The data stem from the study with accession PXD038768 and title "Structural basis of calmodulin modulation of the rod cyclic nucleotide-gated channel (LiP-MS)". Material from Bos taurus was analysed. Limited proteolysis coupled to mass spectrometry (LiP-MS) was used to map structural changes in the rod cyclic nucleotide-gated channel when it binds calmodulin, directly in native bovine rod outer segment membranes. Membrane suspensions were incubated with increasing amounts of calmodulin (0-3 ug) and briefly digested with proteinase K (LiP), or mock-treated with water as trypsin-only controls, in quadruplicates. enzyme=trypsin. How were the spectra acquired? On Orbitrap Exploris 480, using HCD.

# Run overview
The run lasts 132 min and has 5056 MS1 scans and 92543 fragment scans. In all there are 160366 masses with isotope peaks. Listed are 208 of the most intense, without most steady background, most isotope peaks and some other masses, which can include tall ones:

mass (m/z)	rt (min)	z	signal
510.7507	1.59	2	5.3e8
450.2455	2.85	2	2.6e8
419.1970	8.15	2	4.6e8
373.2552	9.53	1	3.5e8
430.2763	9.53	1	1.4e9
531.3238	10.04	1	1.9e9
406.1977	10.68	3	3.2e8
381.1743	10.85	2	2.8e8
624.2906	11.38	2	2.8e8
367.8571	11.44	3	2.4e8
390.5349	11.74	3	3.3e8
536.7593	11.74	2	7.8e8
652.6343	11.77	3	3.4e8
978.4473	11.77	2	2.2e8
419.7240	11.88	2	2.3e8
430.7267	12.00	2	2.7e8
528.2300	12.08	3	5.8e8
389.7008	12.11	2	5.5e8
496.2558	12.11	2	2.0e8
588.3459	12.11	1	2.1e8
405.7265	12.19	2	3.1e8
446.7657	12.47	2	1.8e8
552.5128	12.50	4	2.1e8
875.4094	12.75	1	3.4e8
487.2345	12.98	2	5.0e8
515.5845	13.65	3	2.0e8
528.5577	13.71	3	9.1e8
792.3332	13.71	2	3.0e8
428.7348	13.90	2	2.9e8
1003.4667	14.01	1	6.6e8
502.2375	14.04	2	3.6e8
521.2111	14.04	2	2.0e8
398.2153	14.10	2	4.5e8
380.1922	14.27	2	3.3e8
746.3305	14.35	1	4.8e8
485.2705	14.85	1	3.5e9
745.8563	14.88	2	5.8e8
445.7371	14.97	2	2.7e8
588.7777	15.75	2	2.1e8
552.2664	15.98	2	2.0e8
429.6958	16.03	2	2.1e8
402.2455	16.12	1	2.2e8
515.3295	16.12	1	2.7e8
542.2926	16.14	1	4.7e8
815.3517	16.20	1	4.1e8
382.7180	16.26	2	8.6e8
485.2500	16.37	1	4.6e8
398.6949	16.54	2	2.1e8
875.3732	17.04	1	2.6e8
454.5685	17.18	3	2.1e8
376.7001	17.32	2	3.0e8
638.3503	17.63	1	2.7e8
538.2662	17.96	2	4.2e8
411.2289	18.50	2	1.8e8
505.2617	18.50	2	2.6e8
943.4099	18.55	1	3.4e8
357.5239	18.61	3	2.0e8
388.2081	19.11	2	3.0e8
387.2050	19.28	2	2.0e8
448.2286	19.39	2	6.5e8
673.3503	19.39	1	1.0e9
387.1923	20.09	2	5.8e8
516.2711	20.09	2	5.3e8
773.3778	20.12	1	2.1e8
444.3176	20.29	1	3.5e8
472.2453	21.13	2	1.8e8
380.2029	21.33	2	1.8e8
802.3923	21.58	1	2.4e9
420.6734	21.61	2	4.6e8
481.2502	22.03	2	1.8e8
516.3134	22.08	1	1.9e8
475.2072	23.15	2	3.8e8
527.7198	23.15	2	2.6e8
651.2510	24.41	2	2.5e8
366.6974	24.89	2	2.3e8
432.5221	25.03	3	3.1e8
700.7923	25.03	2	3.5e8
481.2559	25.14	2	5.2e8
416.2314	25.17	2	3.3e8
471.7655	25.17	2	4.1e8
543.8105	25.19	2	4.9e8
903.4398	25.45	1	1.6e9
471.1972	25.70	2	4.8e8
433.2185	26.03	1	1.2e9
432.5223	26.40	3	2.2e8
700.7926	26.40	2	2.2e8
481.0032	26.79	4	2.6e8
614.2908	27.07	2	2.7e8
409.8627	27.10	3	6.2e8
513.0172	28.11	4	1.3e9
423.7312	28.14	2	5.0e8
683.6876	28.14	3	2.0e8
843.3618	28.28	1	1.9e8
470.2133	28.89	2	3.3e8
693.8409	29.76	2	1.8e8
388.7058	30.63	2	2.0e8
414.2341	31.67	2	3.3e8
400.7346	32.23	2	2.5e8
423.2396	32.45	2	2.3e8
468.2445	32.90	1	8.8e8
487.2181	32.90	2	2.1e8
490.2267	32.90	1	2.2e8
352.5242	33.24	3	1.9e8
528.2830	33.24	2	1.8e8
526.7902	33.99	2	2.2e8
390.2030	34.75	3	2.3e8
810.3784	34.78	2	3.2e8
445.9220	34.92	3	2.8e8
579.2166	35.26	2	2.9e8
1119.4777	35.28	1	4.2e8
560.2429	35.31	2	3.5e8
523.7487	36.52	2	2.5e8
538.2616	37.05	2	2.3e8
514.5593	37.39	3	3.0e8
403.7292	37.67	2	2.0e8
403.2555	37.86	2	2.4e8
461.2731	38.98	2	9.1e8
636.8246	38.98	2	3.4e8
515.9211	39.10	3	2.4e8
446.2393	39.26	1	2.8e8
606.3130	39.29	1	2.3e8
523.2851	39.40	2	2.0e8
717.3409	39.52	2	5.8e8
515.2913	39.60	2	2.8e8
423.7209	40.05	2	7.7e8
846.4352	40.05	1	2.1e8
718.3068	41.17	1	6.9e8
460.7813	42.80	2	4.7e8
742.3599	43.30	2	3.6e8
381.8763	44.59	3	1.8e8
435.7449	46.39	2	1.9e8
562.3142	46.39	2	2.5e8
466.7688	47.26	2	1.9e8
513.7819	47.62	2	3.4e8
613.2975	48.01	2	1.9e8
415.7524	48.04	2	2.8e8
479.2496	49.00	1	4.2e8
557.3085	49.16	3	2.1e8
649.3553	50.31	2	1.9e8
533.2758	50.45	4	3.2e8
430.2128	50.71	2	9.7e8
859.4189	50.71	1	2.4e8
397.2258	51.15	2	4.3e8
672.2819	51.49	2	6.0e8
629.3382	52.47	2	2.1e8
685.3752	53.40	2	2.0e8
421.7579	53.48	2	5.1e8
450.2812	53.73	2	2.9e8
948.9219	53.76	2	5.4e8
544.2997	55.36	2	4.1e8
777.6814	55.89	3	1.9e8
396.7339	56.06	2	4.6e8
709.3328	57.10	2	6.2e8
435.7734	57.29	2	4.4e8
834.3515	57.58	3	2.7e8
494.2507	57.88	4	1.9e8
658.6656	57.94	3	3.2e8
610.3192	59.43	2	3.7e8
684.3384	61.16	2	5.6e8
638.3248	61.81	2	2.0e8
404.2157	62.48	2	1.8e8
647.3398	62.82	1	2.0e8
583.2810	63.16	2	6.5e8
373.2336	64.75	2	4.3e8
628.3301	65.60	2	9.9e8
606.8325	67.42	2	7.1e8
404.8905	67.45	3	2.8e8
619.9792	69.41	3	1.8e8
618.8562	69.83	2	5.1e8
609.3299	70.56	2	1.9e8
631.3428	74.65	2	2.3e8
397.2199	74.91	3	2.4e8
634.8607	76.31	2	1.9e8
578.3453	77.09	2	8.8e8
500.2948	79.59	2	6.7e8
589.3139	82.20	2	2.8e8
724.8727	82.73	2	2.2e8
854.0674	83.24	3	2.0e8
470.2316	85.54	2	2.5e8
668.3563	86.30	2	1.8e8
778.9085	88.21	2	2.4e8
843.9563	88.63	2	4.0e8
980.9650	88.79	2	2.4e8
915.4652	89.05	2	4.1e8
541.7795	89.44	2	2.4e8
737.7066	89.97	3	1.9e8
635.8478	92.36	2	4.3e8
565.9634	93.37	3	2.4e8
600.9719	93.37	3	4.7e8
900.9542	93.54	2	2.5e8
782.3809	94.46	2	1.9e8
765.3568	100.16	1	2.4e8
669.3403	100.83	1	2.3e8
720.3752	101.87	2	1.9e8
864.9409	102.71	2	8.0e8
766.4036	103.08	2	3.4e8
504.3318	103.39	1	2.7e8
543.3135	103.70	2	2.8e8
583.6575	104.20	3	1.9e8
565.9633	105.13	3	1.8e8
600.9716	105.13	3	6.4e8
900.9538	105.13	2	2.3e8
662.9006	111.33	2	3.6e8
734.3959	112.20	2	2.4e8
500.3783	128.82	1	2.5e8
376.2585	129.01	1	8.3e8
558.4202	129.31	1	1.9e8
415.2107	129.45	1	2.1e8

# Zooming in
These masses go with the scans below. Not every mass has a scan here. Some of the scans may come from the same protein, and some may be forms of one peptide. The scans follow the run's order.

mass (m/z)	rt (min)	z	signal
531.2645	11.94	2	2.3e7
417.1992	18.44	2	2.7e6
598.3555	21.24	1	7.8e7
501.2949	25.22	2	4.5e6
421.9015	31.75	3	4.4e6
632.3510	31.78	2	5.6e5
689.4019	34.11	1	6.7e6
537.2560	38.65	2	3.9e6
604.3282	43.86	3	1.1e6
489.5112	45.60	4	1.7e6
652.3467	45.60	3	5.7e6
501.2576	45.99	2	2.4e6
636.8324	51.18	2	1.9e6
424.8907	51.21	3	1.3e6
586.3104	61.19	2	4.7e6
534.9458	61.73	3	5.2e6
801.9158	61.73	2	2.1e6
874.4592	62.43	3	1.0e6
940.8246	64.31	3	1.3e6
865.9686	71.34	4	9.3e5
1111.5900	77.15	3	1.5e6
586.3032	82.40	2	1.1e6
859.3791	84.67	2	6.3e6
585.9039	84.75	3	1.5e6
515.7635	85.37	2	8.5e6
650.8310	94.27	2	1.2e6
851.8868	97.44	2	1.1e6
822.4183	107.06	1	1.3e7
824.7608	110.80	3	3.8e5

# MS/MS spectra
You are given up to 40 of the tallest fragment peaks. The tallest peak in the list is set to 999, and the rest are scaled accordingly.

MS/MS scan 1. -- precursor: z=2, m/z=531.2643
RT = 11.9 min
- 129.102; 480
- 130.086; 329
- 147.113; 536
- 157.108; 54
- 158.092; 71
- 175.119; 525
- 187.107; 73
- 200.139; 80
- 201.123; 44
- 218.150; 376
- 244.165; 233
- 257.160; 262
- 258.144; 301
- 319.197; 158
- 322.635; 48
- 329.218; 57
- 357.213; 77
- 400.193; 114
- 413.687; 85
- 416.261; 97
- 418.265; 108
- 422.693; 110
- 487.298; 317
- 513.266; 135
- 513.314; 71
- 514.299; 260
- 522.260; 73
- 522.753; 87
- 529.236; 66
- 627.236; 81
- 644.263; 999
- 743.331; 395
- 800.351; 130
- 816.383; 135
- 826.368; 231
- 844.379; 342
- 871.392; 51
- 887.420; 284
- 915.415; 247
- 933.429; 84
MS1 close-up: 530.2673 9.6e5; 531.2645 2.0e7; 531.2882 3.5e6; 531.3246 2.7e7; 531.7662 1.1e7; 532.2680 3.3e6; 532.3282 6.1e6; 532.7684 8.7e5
Assignment: RQDEDVTAK 99%
Protein: Calcium-transporting ATPase (ATP2A2, A0AAA9T933)
Matched peaks: 644.263 [b5], 147.113 [y1], 129.102 [y1-H2O], 743.331 [b6], 218.150 [y2], 844.379 [b7], 130.086 [y1-NH3], 258.144 [y5-H2O++], 887.420 [a8], 915.415 [b8], 826.368 [b7-H2O], 319.197 [y3], 816.383 [a7], 400.193 [b3], 422.693 [b7++], 418.265 [y4], 522.753 [precursor-NH3++], 413.687 [b7-H2O++], 627.236 [b5-NH3], 200.139 [y2-H2O], 522.260 [precursor-H2O++], 529.236 [b4], 322.635 [b5++], 201.123 [y2-NH3]

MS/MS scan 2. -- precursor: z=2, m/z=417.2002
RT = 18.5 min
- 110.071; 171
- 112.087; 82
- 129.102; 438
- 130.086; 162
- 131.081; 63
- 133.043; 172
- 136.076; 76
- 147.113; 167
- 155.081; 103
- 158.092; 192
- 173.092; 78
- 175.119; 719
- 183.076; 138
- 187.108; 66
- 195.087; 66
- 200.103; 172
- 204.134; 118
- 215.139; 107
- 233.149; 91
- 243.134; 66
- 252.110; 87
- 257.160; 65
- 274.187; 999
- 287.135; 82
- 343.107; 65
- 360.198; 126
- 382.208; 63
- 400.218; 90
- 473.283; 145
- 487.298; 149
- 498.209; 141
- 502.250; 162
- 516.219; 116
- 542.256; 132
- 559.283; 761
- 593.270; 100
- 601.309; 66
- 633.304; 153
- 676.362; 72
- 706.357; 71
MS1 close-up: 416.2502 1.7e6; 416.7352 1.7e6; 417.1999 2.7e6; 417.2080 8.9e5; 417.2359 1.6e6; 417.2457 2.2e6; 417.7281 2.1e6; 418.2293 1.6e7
Assignment: EAC(cam)LNAR 95%
Protein: Calcium-transporting ATPase (ATP2A2, A0AAA9T933)
Matched peaks: 175.119 [y1], 158.092 [y1-NH3], 133.043 [imm C(cam)], 633.304 [y5], 473.283 [y4], 183.076 [b2-H2O], 360.198 [y3], 112.087 [imm R-NH3], 173.092 [a2], 343.107 [b3-H2O]

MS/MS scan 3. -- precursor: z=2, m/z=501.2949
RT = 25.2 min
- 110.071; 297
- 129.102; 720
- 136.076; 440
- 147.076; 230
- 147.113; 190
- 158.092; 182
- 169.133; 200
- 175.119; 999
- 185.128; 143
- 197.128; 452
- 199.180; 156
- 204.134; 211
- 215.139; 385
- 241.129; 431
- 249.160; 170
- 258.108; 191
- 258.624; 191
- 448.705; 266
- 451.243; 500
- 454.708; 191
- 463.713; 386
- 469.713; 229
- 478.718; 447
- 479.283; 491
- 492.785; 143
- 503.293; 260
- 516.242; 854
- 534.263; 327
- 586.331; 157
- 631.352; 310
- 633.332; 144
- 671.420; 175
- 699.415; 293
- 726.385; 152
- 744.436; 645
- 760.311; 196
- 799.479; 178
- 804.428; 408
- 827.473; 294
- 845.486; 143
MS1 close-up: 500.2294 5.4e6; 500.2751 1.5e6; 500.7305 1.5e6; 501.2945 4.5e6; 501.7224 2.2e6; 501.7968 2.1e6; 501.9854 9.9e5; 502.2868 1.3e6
Assignment: TRLQSLQR 99%
Protein: Mitochondrial glutamate carrier 1 (SLC25A22, Q08DK4)
Matched peaks: 175.119 [y1], 744.436 [y6], 241.129 [b2-NH3], 631.352 [y5], 827.473 [b7], 699.415 [b6], 503.293 [y4], 158.092 [y1-NH3], 799.479 [a7], 671.420 [a6], 586.331 [b5], 492.785 [precursor-NH3++]

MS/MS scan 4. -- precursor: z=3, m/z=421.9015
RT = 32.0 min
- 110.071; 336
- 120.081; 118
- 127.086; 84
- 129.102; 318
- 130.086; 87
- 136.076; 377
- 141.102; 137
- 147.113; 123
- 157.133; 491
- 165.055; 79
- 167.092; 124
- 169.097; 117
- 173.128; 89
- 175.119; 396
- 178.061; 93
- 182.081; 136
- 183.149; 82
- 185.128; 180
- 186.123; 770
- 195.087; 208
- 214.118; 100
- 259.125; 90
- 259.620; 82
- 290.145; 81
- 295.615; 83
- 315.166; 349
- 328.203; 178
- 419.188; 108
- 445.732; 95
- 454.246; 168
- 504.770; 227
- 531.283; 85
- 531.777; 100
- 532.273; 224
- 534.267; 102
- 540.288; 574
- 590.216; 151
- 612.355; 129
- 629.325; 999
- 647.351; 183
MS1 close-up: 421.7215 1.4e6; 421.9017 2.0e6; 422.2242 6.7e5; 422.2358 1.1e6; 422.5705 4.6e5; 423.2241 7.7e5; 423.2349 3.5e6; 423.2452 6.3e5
Assignment: ALATHDNPLRR 99%
Protein: Calcium-transporting ATPase (ATP2A2, A0AAA9T933)
Matched peaks: 540.288 [y9++], 157.133 [a2], 175.119 [y1], 110.071 [imm H], 504.770 [y8++], 185.128 [b2], 328.203 [y5++], 454.246 [y7++], 531.777 [y9-NH3++], 445.732 [y7-NH3++], 531.283 [y9-H2O++]

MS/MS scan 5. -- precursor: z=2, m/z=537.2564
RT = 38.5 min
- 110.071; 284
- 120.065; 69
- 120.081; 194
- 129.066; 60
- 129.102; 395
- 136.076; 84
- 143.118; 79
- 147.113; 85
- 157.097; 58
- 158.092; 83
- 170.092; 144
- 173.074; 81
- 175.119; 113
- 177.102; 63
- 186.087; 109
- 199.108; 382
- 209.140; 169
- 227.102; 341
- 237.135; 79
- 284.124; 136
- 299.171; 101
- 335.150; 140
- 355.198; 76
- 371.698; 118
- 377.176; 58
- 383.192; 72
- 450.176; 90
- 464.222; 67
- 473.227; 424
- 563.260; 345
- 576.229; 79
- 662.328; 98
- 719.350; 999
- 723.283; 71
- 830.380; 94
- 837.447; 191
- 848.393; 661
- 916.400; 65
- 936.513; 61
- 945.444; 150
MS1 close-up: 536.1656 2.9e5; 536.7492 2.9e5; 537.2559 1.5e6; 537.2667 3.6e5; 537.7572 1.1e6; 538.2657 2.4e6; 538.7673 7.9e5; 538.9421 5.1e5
Assignment: GAPEGVIDRC(cam) 99%
Protein: Calcium-transporting ATPase (ATP2A2, A0AAA9T933)
Matched peaks: 719.350 [y6], 848.393 [y7], 473.227 [y8++], 129.102 [internal GV-CO], 199.108 [internal PE-CO], 563.260 [y4], 227.102 [internal PE], 945.444 [y8], 335.150 [y2], 284.124 [internal PEG], 662.328 [y5], 830.380 [y7-H2O], 450.176 [y3], 383.192 [internal PEGV], 464.222 [y8-H2O++], 129.066 [b2], 157.097 [internal GV]

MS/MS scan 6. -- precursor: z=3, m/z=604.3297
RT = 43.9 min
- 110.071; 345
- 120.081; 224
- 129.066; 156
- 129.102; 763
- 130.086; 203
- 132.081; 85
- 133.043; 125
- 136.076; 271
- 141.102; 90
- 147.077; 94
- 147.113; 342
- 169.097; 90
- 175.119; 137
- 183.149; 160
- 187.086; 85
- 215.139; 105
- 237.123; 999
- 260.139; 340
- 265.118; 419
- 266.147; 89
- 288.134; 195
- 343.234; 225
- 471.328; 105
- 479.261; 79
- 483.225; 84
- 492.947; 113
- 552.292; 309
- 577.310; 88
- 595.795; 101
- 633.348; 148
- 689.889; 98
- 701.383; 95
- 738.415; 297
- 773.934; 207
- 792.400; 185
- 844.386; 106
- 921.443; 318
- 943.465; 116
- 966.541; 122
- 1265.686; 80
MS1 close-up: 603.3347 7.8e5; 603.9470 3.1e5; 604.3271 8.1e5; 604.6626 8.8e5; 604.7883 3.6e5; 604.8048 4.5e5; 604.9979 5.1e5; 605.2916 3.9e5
Assignment: TYAPIGEIHKDDKPVK 99%
Protein: Calcium-transporting ATPase (ATP2A2, A0AAA9T933)
Matched peaks: 237.123 [a2], 129.102 [y1-H2O], 265.118 [b2], 110.071 [imm H], 147.113 [y1], 738.415 [y13++], 136.076 [imm Y], 343.234 [y3], 773.934 [y14++], 130.086 [y1-NH3], 633.348 [y11++], 966.541 [y8], 471.328 [y4], 689.889 [y12++], 701.383 [y6], 169.097 [internal AP], 141.102 [internal AP-CO], 1265.686 [y11]

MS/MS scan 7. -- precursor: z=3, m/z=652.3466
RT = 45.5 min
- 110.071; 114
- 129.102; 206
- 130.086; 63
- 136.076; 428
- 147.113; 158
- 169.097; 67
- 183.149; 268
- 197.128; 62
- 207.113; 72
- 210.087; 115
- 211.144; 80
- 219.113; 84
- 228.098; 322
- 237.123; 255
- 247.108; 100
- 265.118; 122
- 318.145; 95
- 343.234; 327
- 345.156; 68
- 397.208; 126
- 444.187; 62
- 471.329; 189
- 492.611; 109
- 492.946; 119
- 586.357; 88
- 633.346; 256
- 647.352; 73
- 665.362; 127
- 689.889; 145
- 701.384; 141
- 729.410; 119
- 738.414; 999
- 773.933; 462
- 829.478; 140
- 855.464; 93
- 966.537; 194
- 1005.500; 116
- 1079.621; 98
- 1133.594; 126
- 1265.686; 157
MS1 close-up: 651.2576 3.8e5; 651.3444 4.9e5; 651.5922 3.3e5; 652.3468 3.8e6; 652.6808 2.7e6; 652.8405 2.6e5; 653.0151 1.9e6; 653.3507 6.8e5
Against scan 6, this peptide measures about 144.05 Da heavier. Shared peaks include that scan's y4, y6, y8, y11, y11++, y12++, y13++ and y14++.
Assignment: GSTYAPIGEIHKDDKPVK 99%
Protein: Calcium-transporting ATPase (ATP2A2, A0AAA9T933)
Matched peaks: 738.414 [y13++], 773.933 [y14++], 136.076 [imm Y], 343.234 [y3], 228.098 [b3-H2O], 183.149 [internal PI-CO], 633.346 [y11++], 237.123 [internal TY-CO], 129.102 [y1-H2O], 966.537 [y8], 471.329 [y4], 147.113 [y1], 1265.686 [y11], 689.889 [y12++], 701.384 [y6], 829.478 [y7], 397.208 [internal PIGE], 265.118 [internal TY], 729.410 [y13-H2O++], 110.071 [imm H], 247.108 [internal TY-H2O], 1079.621 [y9], 855.464 [y15++], 586.357 [y5], 211.144 [internal PI], 647.352 [internal PIGEIH], 169.097 [internal AP], 130.086 [y1-NH3], 197.128 [internal PV]

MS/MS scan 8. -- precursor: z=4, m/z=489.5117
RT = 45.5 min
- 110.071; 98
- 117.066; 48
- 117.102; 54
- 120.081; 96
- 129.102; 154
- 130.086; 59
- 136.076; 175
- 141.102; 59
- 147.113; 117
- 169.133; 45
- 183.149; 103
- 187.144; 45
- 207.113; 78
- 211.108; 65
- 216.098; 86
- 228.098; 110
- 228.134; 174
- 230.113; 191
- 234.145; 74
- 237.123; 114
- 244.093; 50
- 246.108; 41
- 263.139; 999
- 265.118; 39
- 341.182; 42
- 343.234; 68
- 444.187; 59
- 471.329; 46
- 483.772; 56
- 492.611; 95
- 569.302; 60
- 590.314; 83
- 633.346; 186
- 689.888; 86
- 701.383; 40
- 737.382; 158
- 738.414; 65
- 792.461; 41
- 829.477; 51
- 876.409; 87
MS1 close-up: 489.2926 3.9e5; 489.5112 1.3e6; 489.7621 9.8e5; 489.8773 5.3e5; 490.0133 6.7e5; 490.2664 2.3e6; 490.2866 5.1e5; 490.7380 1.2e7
The same neutral mass as scan 7, in a different charge state and at about the same time. Shared peaks include scan 7's y1, y3, y4, y6, y7, y11++, y12++ and y13++.
Assignment: GSTYAPIGEIHKDDKPVK 99%
Protein: Calcium-transporting ATPase (ATP2A2, A0AAA9T933)
Matched peaks: 633.346 [y11++], 136.076 [imm Y], 129.102 [y1-H2O], 147.113 [y1], 228.098 [b3-H2O], 110.071 [imm H], 492.611 [y13+++], 876.409 [b9], 689.888 [y12++], 343.234 [y3], 738.414 [y13++], 130.086 [y1-NH3], 483.772 [y8++], 829.477 [y7], 117.066 [a2], 471.329 [y4], 341.182 [internal DKP], 246.108 [b3], 701.383 [y6]

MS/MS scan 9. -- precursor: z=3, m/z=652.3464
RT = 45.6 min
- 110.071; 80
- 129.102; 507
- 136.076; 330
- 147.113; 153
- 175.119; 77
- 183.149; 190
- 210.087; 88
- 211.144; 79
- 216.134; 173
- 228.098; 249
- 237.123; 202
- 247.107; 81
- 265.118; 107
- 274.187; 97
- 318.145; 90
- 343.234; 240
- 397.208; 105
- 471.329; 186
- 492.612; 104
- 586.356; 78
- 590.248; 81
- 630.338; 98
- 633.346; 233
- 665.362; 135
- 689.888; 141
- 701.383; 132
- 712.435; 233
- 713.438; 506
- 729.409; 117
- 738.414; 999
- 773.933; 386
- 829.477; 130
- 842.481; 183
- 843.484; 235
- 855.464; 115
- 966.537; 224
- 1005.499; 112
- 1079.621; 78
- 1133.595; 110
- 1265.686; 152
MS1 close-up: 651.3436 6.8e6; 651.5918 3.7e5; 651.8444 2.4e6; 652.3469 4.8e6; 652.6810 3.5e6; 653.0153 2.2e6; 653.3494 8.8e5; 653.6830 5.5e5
The same neutral mass as scan 8, at another charge and at about the same time. Recurring here: scan 8's y1, y3, y4, y6, y7, y11++, y12++ and y13++.
Assignment: GSTYAPIGEIHKDDKPVK 99%
Protein: Calcium-transporting ATPase (ATP2A2, A0AAA9T933)
Matched peaks: 738.414 [y13++], 129.102 [y1-H2O], 773.933 [y14++], 136.076 [imm Y], 228.098 [b3-H2O], 343.234 [y3], 633.346 [y11++], 966.537 [y8], 237.123 [internal TY-CO], 183.149 [internal PI-CO], 471.329 [y4], 147.113 [y1], 1265.686 [y11], 689.888 [y12++], 701.383 [y6], 829.477 [y7], 729.409 [y13-H2O++], 855.464 [y15++], 265.118 [internal TY], 397.208 [internal PIGE], 247.107 [internal TY-H2O], 110.071 [imm H], 211.144 [internal PI], 1079.621 [y9], 586.356 [y5]

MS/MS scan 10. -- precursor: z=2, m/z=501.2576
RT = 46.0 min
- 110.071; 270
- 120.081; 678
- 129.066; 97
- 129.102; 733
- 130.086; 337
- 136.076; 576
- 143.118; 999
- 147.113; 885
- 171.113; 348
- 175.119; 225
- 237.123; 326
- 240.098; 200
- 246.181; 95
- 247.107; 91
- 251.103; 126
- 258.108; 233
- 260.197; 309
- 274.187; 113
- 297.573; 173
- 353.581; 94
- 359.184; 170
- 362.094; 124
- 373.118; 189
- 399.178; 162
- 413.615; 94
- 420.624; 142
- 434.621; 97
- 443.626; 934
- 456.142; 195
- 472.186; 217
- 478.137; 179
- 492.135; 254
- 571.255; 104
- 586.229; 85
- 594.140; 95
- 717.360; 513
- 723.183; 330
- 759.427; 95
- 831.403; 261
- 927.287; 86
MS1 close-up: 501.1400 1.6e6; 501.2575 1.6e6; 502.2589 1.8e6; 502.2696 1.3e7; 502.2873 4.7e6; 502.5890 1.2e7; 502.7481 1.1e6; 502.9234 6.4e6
Assignment: AVNPC(cam)DVVK 98%
Protein: Mitochondrial glutamate carrier 1 (SLC25A22, Q08DK4)
Matched peaks: 143.118 [a2], 147.113 [y1], 129.102 [y1-H2O], 717.360 [y6], 171.113 [b2], 130.086 [y1-NH3], 831.403 [y7], 472.186 [internal PC(cam)DV], 373.118 [internal PC(cam)D], 359.184 [y6++], 571.255 [internal PC(cam)DVV], 246.181 [y2]

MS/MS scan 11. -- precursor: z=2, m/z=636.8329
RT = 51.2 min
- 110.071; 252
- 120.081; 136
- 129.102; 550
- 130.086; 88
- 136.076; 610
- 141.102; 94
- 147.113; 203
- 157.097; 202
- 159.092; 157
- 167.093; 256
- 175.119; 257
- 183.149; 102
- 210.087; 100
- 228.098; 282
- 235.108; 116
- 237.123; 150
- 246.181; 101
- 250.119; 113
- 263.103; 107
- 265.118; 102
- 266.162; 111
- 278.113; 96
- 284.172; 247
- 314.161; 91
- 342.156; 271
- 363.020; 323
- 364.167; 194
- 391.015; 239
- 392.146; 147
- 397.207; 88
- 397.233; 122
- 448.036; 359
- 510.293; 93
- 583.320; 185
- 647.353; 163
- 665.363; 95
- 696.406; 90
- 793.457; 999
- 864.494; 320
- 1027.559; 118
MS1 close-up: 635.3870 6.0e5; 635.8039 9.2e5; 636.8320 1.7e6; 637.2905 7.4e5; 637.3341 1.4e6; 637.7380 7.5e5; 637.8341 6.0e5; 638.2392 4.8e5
Compared with scan 9, this peptide measures about 682.37 Da lighter. Shared peaks include scan 9's y1. Shifted by that mass, divided by the ion's charge: that scan's y8 to 284.172 (y2 here), y11 to 583.320 (y5 here), y13++ to 397.233 (y7++ here).
Assignment: GSTYAPIGEIHK 99%
Protein: Calcium-transporting ATPase (ATP2A2, A0AAA9T933)
Matched peaks: 793.457 [y7], 136.076 [imm Y], 129.102 [y1-H2O], 864.494 [y8], 228.098 [b3-H2O], 110.071 [imm H], 284.172 [y2], 147.113 [y1], 583.320 [y5], 647.353 [internal PIGEIH], 237.123 [internal TY-CO], 397.233 [y7++], 1027.559 [y9], 235.108 [internal YA], 266.162 [y2-H2O], 265.118 [internal TY], 510.293 [internal PIGEI], 696.406 [y6], 397.207 [internal PIGE], 130.086 [y1-NH3]

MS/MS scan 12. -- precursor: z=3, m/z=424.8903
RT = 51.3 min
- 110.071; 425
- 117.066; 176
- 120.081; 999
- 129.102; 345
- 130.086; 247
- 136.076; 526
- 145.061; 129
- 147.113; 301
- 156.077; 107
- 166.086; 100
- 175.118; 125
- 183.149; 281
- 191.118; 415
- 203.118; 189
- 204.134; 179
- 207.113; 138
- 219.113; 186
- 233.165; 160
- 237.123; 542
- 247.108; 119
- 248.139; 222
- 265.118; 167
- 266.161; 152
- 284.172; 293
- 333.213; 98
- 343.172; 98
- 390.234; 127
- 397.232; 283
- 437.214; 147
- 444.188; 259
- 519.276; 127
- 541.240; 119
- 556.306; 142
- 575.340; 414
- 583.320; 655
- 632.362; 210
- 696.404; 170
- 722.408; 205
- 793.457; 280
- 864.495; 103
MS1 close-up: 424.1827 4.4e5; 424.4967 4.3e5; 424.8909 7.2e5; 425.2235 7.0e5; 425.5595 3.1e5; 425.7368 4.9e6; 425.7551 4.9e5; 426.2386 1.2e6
Same neutral mass as scan 11, at another charge and at about the same time. Shared peaks include scan 11's y1, y2, y5, y6, y7, y7++ and y8.
Assignment: GSTYAPIGEIHK 99%
Protein: Calcium-transporting ATPase (ATP2A2, A0AAA9T933)
Matched peaks: 583.320 [y5], 136.076 [imm Y], 110.071 [imm H], 129.102 [y1-H2O], 147.113 [y1], 284.172 [y2], 397.232 [y7++], 793.457 [y7], 130.086 [y1-NH3], 117.066 [a2], 696.404 [y6], 266.161 [y2-H2O], 437.214 [internal GEIH], 145.061 [b2], 864.495 [y8]

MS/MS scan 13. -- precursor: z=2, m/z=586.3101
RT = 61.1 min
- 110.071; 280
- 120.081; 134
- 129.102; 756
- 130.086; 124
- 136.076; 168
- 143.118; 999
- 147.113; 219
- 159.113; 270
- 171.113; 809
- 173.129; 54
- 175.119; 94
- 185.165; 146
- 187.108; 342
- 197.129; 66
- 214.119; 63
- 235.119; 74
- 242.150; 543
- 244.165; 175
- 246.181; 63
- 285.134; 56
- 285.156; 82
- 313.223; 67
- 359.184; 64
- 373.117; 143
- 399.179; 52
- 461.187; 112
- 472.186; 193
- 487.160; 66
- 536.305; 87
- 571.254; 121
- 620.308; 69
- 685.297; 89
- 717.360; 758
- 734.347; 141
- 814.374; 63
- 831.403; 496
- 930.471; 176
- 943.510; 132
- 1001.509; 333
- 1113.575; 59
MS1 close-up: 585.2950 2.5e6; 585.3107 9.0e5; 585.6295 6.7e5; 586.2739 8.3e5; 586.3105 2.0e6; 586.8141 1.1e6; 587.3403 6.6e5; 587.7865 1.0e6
Against scan 10, the neutral mass is about 170.11 Da heavier. The peaks in common include scan 10's b2, y1, y2, y6, y6++ and y7.
Assignment: AVAVNPC(cam)DVVK 99%
Protein: Mitochondrial glutamate carrier 1 (SLC25A22, Q08DK4)
Matched peaks: 143.118 [a2], 171.113 [b2], 717.360 [y6], 129.102 [y1-H2O], 242.150 [b3], 831.403 [y7], 1001.509 [y9], 147.113 [y1], 472.186 [internal PC(cam)DV], 930.471 [y8], 373.117 [internal PC(cam)D], 130.086 [y1-NH3], 571.254 [internal PC(cam)DVV], 285.156 [internal AVN], 620.308 [y5], 487.160 [internal NPC(cam)D], 359.184 [y6++], 814.374 [y7-NH3], 214.119 [internal VN], 246.181 [y2]

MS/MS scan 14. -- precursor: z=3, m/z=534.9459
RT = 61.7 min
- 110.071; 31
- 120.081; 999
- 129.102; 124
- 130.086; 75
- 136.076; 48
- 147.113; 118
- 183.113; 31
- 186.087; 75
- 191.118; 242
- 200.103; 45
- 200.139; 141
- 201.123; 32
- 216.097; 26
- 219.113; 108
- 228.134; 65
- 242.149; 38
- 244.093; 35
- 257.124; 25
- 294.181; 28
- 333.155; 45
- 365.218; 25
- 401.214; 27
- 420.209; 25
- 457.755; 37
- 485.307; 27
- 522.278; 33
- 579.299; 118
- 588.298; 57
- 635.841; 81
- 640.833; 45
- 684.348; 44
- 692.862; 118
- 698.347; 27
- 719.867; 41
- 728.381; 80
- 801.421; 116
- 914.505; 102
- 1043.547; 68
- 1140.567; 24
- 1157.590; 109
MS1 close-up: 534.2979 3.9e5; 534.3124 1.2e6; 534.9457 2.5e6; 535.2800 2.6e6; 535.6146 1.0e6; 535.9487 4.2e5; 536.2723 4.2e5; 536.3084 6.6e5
Assignment: FANLNELGRPASGEK 99%
Protein: Mitochondrial glutamate carrier 1 (SLC25A22, Q08DK4)
Matched peaks: 120.081 [imm F], 191.118 [a2], 200.139 [internal NL-CO], 129.102 [y1-H2O], 147.113 [y1], 692.862 [y13++], 579.299 [y11++], 801.421 [y8], 1157.590 [y11], 219.113 [b2], 914.505 [y9], 728.381 [y14++], 130.086 [y1-NH3], 186.087 [internal AN], 1043.547 [y10], 228.134 [internal NL], 588.298 [y6], 333.155 [b3], 684.348 [y13-NH3++], 457.755 [y9++], 244.093 [internal NE], 522.278 [y10++], 401.214 [y8++], 216.097 [internal ASG], 420.209 [y4], 1140.567 [y11-NH3]

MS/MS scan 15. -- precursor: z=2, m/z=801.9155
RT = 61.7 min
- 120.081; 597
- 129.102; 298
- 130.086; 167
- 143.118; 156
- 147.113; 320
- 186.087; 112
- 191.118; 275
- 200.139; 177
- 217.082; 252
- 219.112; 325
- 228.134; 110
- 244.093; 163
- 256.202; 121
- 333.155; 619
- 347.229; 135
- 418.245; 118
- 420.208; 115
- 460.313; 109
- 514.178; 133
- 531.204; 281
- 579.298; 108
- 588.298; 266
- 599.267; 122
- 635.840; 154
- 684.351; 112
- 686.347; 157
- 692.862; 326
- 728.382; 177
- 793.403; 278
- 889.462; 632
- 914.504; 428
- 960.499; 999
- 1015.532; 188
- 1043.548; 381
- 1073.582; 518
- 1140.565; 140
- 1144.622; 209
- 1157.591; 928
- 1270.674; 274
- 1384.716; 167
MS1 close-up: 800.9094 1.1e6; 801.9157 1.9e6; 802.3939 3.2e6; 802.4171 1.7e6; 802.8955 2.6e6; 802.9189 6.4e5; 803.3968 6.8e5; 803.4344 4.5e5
The same neutral mass as scan 14, in a different charge state and at about the same time. Recurring here: scan 14's y4, y6, y9, y10, y11, y11++, y13++ and y14++.
Assignment: FANLNELGRPASGEK 99%
Protein: Mitochondrial glutamate carrier 1 (SLC25A22, Q08DK4)
Matched peaks: 1157.591 [y11], 333.155 [b3], 120.081 [imm F], 914.504 [y9], 1043.548 [y10], 692.862 [y13++], 219.112 [b2], 147.113 [y1], 129.102 [y1-H2O], 793.403 [precursor-NH3++], 191.118 [a2], 588.298 [y6], 1015.532 [b9], 200.139 [internal NL-CO], 728.382 [y14++], 1384.716 [y13], 130.086 [y1-NH3], 244.093 [internal NE], 1140.565 [y11-NH3], 420.208 [y4], 684.351 [y13-NH3++], 186.087 [internal AN], 228.134 [internal NL], 579.298 [y11++]

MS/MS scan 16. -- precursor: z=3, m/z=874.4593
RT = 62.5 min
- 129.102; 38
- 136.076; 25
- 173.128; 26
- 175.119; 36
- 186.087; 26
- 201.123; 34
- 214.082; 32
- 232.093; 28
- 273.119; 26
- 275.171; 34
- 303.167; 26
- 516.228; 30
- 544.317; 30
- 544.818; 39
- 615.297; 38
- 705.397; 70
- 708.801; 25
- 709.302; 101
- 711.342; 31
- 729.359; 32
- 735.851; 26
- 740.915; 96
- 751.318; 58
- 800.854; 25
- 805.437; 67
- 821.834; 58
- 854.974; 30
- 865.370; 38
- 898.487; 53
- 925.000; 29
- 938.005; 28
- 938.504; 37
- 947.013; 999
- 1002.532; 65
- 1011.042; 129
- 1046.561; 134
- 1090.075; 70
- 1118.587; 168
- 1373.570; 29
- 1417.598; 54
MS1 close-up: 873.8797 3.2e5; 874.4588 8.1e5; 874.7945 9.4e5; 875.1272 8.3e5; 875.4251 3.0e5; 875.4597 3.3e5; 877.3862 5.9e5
Assignment: LSGQGSAQPSVEAPATPRPTATQLTR 90%
Protein: Mitochondrial glutamate carrier 1 (SLC25A22, Q08DK4)
Matched peaks: 947.013 [y18++], 1118.587 [y22++], 1046.561 [y20++], 1011.042 [y19++], 740.915 [y14++], 705.397 [y13++], 1090.075 [y21++], 805.437 [y15++], 1002.532 [y19-NH3++], 898.487 [y17++], 938.504 [y18-NH3++], 175.119 [y1], 201.123 [b2], 729.359 [b8], 711.342 [b8-H2O], 854.974 [y16++], 938.005 [y18-H2O++], 186.087 [internal GQ], 173.128 [a2], 273.119 [internal SGQ]

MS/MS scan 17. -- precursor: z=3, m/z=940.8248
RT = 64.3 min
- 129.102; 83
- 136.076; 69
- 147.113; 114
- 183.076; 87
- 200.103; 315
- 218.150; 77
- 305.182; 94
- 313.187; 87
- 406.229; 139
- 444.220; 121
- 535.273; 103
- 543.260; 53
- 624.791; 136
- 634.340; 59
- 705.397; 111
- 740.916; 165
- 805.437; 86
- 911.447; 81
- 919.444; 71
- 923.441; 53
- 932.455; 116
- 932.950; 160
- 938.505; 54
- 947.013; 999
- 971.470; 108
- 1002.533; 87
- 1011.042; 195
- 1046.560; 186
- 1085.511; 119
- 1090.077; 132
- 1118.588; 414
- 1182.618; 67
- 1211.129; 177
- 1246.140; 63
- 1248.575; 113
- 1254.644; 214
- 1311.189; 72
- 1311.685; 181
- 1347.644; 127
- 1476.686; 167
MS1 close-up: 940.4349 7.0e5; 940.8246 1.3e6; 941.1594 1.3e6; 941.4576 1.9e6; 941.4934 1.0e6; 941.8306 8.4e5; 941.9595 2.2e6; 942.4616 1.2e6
Compared with scan 16, the neutral mass is about 199.10 Da heavier. Recurring here: scan 16's y13++, y14++, y15++, y18++, y19++, y20++, y21++ and y22++.
Assignment: AQLSGQGSAQPSVEAPATPRPTATQLTR 90%
Protein: Mitochondrial glutamate carrier 1 (SLC25A22, Q08DK4)
Matched peaks: 947.013 [y18++], 1118.588 [y22++], 200.103 [b2], 1254.644 [y25++], 1011.042 [y19++], 1046.560 [y20++], 1311.685 [y26++ M+1], 1211.129 [y24++], 740.916 [y14++], 1090.077 [y21++], 705.397 [y13++], 313.187 [b3], 183.076 [b2-NH3], 1002.533 [y19-NH3++], 805.437 [y15++], 1311.189 [y26++], 1182.618 [y23++], 1246.140 [y25-NH3++], 938.505 [y18-NH3++]

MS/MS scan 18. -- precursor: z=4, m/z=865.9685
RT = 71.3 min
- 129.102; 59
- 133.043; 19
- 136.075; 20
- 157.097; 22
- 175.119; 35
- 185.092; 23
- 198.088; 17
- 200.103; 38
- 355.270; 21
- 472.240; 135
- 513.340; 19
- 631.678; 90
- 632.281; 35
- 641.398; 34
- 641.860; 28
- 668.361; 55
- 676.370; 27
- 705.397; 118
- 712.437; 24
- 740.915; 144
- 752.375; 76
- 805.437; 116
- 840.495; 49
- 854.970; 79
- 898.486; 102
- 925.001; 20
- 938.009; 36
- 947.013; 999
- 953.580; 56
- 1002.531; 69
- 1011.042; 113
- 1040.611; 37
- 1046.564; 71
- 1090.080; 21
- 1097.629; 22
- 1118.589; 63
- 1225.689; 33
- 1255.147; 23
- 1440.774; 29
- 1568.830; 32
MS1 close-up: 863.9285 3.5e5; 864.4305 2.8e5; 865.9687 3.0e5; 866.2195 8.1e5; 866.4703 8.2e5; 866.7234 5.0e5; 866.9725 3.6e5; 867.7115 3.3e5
Against scan 17, this peptide measures about 640.39 Da heavier. Shared peaks include scan 17's y13++, y14++, y15++, y18++, y19++, y20++, y21++ and y22++. Moved by the same mass: that scan's b2 to 840.495 (b8 here), b3 to 953.580 (b9 here).
Assignment: KILSAQAQLSGQGSAQPSVEAPATPRPTATQLTR 99%
Protein: Mitochondrial glutamate carrier 1 (SLC25A22, Q08DK4)
Matched peaks: 947.013 [y18++], 740.915 [y14++], 705.397 [y13++], 805.437 [y15++], 1011.042 [y19++], 898.486 [y17++], 631.678 [y18+++], 854.970 [y16++], 1046.564 [y20++], 1002.531 [y19-NH3++], 1118.589 [y22++], 953.580 [b9], 840.495 [b8], 200.103 [internal AQ], 1040.611 [b10], 938.009 [y18-H2O++], 175.119 [y1], 641.398 [b6], 1225.689 [b12], 1568.830 [b16], 1440.774 [b15], 641.860 [b13++], 676.370 [b14-H2O++], 712.437 [b7], 185.092 [internal PS], 1097.629 [b11], 157.097 [internal PS-CO], 355.270 [b3], 1090.080 [y21++], 513.340 [b5]

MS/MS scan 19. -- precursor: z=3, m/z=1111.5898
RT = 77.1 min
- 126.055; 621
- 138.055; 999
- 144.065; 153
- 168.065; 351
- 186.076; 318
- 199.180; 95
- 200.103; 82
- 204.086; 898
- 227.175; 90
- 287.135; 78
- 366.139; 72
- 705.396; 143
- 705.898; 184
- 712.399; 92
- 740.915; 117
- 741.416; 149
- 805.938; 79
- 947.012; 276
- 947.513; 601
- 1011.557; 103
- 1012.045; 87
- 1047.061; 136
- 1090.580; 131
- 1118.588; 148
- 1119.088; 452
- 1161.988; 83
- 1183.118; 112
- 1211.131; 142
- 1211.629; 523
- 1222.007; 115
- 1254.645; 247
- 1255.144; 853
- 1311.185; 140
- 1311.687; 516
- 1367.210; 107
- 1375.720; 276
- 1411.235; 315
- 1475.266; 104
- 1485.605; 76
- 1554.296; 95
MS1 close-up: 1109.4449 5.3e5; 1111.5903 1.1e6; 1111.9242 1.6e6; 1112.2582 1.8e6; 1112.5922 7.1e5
Compared with scan 18, this peptide measures about 128.10 Da lighter. Recurring here: that scan's y13++, y14++, y18++ and y22++. Shifted by that mass: that scan's b3 to 227.175 (b2 here), b8 to 712.399 (b7 here).
Assignment: ILSAQAQLSGQGSAQPSVEAPATPRPTATQLTR 90%
Protein: Mitochondrial glutamate carrier 1 (SLC25A22, Q08DK4)
Matched peaks: 947.513 [y18++ M+1], 947.012 [y18++], 1254.645 [y25++], 705.898 [y13++ M+1], 741.416 [y14++ M+1], 1118.588 [y22++], 705.396 [y13++], 1211.131 [y24++], 1311.185 [y26++], 740.915 [y14++], 199.180 [a2], 712.399 [b7], 227.175 [b2]

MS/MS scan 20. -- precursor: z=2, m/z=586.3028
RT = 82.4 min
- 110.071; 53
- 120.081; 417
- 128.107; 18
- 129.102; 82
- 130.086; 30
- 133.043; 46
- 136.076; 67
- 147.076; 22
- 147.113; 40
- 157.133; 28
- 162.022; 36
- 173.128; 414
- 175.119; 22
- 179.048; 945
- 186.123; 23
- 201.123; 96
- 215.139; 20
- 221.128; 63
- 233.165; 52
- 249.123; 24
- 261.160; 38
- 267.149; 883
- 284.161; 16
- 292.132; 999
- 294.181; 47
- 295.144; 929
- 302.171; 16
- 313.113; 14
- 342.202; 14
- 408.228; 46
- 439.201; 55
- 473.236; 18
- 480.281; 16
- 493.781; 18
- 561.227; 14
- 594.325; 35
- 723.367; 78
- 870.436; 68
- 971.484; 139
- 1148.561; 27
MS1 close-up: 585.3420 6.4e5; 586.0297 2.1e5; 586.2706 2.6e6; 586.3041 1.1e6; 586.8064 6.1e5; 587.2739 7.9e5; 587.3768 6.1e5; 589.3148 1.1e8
Assignment: SITFENSVFK 99%
Protein: Synaptic vesicle glycoprotein 2C (SV2C, E1BLJ9)
Matched peaks: 120.081 [imm F], 173.128 [a2], 971.484 [y8], 201.123 [b2], 129.102 [y1-H2O], 723.367 [y6], 870.436 [y7], 294.181 [y2], 147.113 [y1], 594.325 [y5], 130.086 [y1-NH3], 480.281 [y4], 284.161 [b3-H2O], 302.171 [b3]

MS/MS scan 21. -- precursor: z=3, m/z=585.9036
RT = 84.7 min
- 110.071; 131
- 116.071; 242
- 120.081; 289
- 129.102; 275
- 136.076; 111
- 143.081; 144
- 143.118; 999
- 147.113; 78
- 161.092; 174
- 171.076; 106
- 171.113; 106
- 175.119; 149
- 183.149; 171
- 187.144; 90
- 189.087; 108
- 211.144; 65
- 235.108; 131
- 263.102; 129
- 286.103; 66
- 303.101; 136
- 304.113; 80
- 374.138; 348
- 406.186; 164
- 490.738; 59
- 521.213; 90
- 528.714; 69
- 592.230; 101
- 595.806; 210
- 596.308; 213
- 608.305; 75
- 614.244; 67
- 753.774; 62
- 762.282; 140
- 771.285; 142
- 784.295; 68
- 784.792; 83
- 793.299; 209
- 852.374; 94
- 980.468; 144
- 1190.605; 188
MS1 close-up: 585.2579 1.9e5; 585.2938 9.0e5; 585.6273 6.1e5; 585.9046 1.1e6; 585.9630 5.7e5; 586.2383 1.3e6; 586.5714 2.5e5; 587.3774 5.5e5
Assignment: GINEDTYSGFLDC(cam)AR, carrying a calcium ion in place of two protons (+37.947 Da) at an undetermined site 40% / another sequence or form 60%
Protein: Mitochondrial glutamate carrier 1 (SLC25A22, Q08DK4), if the peptide is right
Matched peaks: 143.118 [a2], 120.081 [imm F], 793.299 [y13++], 406.186 [y3], 175.119 [y1], 136.076 [imm Y], 171.113 [b2], 521.213 [y4], 784.792 [y13-NH3++], 784.295 [y13-H2O++]

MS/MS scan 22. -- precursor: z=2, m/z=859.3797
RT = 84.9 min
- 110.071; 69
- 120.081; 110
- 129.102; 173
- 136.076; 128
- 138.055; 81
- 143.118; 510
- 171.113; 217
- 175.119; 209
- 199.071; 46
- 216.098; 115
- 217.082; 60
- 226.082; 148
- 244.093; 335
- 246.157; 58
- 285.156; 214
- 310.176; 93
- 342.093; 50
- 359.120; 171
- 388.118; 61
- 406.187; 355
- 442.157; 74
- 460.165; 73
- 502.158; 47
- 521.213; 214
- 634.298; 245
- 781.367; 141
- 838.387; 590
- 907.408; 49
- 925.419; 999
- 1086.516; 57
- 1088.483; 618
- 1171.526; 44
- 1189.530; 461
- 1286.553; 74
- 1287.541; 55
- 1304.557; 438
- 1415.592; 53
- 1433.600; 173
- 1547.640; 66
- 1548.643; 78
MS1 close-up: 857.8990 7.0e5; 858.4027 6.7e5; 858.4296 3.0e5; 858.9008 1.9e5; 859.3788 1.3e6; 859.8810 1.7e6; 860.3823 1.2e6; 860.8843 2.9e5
Assignment: GINEDTYSGFLDC(cam)AR 99%
Protein: Mitochondrial glutamate carrier 1 (SLC25A22, Q08DK4)
Matched peaks: 925.419 [y8], 1088.483 [y9], 838.387 [y7], 143.118 [a2], 1189.530 [y10], 1304.557 [y11], 406.187 [y3], 244.093 [internal NE], 634.298 [y5], 171.113 [b2], 285.156 [b3], 521.213 [y4], 175.119 [y1], 1433.600 [y12], 359.120 [internal NED], 226.082 [internal NE-H2O], 781.367 [y6], 136.076 [imm Y], 216.098 [internal NE-CO], 120.081 [imm F], 1548.643 [y13 M+1], 1286.553 [y11-H2O], 460.165 [internal NEDT], 1547.640 [y13], 217.082 [internal DT], 246.157 [y2], 1287.541 [y11-NH3], 1415.592 [y12-H2O], 907.408 [y8-H2O], 199.071 [internal DT-H2O], 1171.526 [y10-H2O]

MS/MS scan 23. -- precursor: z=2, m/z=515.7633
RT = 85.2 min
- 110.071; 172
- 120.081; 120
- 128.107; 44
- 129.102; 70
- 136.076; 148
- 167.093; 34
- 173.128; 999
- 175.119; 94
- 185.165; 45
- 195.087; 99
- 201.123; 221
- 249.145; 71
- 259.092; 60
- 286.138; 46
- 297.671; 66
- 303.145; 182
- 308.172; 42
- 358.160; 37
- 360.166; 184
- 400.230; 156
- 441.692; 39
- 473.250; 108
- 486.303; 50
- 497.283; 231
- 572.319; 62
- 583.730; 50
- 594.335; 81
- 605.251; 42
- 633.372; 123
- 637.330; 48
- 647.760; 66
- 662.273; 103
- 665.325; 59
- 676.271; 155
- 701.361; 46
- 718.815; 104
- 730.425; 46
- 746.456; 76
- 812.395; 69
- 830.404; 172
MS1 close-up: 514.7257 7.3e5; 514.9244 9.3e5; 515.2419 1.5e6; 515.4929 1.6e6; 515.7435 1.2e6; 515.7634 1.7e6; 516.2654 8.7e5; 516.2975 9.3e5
Assignment: TVEEVLGHF 99%
Protein: Calcium-transporting ATPase (ATP2A2, A0AAA9T933)
Matched peaks: 173.128 [a2], 201.123 [b2], 360.166 [y3], 303.145 [y2], 110.071 [imm H], 830.404 [y7], 120.081 [imm F], 473.250 [y4], 195.087 [internal GH], 812.395 [y7-H2O], 572.319 [y5], 259.092 [internal EE], 701.361 [y6], 308.172 [internal LGH], 358.160 [internal VEE], 167.093 [internal GH-CO]

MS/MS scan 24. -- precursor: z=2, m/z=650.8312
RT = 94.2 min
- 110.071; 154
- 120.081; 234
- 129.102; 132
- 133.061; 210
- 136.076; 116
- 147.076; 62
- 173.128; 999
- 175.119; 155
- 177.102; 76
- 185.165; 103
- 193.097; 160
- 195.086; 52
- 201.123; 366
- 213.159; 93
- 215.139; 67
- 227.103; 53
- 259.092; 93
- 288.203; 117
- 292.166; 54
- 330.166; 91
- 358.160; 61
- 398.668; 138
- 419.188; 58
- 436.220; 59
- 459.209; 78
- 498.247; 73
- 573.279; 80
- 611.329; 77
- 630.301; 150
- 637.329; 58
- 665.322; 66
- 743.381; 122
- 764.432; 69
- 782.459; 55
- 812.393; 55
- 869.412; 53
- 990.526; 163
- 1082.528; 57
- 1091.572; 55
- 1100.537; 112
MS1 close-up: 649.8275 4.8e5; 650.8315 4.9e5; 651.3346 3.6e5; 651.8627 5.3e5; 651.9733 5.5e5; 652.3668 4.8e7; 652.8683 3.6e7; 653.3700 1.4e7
Relative to scan 23, this peptide measures about 270.14 Da heavier. The peaks in common include that scan's b2. Moved by the same mass: scan 23's y2 to 573.279 (y5 here), y3 to 630.301 (y6 here), y4 to 743.381 (y7 here), y7 to 1100.537 (y10 here).
Assignment: TVEEVLGHFGVN 99%
Protein: Calcium-transporting ATPase (ATP2A2, A0AAA9T933)
Matched peaks: 173.128 [a2], 201.123 [b2], 120.081 [imm F], 133.061 [y1], 110.071 [imm H], 630.301 [y6], 743.381 [y7], 1100.537 [y10], 185.165 [internal VL-CO], 213.159 [internal VL], 259.092 [internal EE], 330.166 [b3], 573.279 [y5], 459.209 [b4], 358.160 [internal VEE], 436.220 [y4], 419.188 [y4-NH3], 1082.528 [y10-H2O], 195.086 [internal GH]

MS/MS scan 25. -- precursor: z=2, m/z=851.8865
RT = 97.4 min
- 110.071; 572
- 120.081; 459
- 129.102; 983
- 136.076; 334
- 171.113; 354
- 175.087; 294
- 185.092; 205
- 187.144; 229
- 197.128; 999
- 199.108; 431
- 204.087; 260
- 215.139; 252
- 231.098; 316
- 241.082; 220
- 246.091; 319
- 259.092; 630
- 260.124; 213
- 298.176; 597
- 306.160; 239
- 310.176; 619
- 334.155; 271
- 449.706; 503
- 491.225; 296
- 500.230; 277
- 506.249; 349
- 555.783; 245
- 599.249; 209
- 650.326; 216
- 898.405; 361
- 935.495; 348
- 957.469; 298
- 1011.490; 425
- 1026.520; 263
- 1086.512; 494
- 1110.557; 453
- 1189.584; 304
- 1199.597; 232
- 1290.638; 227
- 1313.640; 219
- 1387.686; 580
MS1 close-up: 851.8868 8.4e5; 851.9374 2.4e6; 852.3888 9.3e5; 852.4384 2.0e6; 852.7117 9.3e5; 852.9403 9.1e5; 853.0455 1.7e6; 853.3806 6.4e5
Assignment: EEMNLEDSANFIKY 90%
Protein: Calcium-transporting ATPase (ATP2A2, A0AAA9T933)
Matched peaks: 259.092 [b2], 310.176 [y2], 1086.512 [y9], 120.081 [imm F], 136.076 [imm Y], 231.098 [a2], 957.469 [y8], 1199.597 [y10], 241.082 [b2-H2O], 1313.640 [y11], 599.249 [b5-H2O]

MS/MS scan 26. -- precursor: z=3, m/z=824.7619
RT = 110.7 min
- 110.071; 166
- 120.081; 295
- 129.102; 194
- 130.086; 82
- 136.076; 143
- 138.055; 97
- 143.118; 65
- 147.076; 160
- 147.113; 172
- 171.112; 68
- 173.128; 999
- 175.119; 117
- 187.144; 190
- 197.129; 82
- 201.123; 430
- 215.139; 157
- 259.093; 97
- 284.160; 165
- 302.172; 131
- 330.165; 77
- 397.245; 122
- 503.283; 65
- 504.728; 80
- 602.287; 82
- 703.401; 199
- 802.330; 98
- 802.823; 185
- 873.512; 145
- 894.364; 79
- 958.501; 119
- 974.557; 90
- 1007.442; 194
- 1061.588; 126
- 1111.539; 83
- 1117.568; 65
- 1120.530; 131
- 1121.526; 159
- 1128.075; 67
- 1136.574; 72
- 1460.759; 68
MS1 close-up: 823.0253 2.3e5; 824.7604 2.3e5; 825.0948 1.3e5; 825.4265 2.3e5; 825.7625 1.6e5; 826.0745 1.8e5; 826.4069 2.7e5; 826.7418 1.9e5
Assignment: TVEEVLGHFGVNESTGLSLEQVK 90%
Protein: Calcium-transporting ATPase (ATP2A2, A0AAA9T933)
Matched peaks: 173.128 [a2], 201.123 [b2], 120.081 [imm F], 703.401 [y6], 129.102 [y1-H2O], 147.113 [y1], 110.071 [imm H], 873.512 [y8], 302.172 [a3], 1061.588 [y10], 259.093 [internal EE], 974.557 [y9], 130.086 [y1-NH3], 330.165 [b3], 1136.574 [y21++], 171.112 [internal LG], 1460.759 [y14], 1128.075 [y21-NH3++], 503.283 [y4], 143.118 [internal LG-CO]

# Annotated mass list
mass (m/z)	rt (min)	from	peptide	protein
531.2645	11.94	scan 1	RQDEDVTAK	ATP2A2
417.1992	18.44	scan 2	EAC(cam)LNAR	ATP2A2
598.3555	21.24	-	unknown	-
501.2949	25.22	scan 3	TRLQSLQR	SLC25A22
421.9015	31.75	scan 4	ALATHDNPLRR	ATP2A2
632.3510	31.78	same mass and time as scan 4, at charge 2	ALATHDNPLRR	ATP2A2
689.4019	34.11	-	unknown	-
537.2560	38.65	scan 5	GAPEGVIDRC(cam)	ATP2A2
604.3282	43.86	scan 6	TYAPIGEIHKDDKPVK	ATP2A2
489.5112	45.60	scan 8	GSTYAPIGEIHKDDKPVK	ATP2A2
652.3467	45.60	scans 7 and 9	GSTYAPIGEIHKDDKPVK	ATP2A2
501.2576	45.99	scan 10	AVNPC(cam)DVVK	SLC25A22
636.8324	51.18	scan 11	GSTYAPIGEIHK	ATP2A2
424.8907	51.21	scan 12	GSTYAPIGEIHK	ATP2A2
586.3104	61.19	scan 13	AVAVNPC(cam)DVVK	SLC25A22
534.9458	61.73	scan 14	FANLNELGRPASGEK	SLC25A22
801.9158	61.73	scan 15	FANLNELGRPASGEK	SLC25A22
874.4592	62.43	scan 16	LSGQGSAQPSVEAPATPRPTATQLTR	SLC25A22
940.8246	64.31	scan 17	AQLSGQGSAQPSVEAPATPRPTATQLTR	SLC25A22
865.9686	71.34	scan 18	KILSAQAQLSGQGSAQPSVEAPATPRPTATQLTR	SLC25A22
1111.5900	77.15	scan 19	ILSAQAQLSGQGSAQPSVEAPATPRPTATQLTR	SLC25A22
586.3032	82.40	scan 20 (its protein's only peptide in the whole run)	SITFENSVFK	SV2C (rests on one peptide)
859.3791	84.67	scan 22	GINEDTYSGFLDC(cam)AR	SLC25A22
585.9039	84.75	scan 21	GINEDTYSGFLDC(cam)AR plus a calcium ion in place of two protons (+37.947 Da), site not determined (only a guess)	SLC25A22, if the peptide is right
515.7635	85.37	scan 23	TVEEVLGHF	ATP2A2
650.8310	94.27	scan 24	TVEEVLGHFGVN	ATP2A2
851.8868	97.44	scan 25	EEMNLEDSANFIKY	ATP2A2
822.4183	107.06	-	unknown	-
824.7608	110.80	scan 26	TVEEVLGHFGVNESTGLSLEQVK	ATP2A2

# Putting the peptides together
- Scans 1, 2, 4, 5, 6, 7, 8, 9, 11, 12, 23, 24, 25 and 26: 11 peptides of Calcium-transporting ATPase (ATP2A2, A0AAA9T933). These scans cover residues 8-30, 386-403, 515-524, 562-586, 642-650 and 667-673 of its 1042 residues.
- Scans 3, 10, 13, 14, 15, 16, 17, 18, 19 and 22: 9 peptides of Mitochondrial glutamate carrier 1 (SLC25A22, Q08DK4). These scans cover residues 142-175, 208-222 and 240-273 of its 322 residues. Scan 21 may belong here too.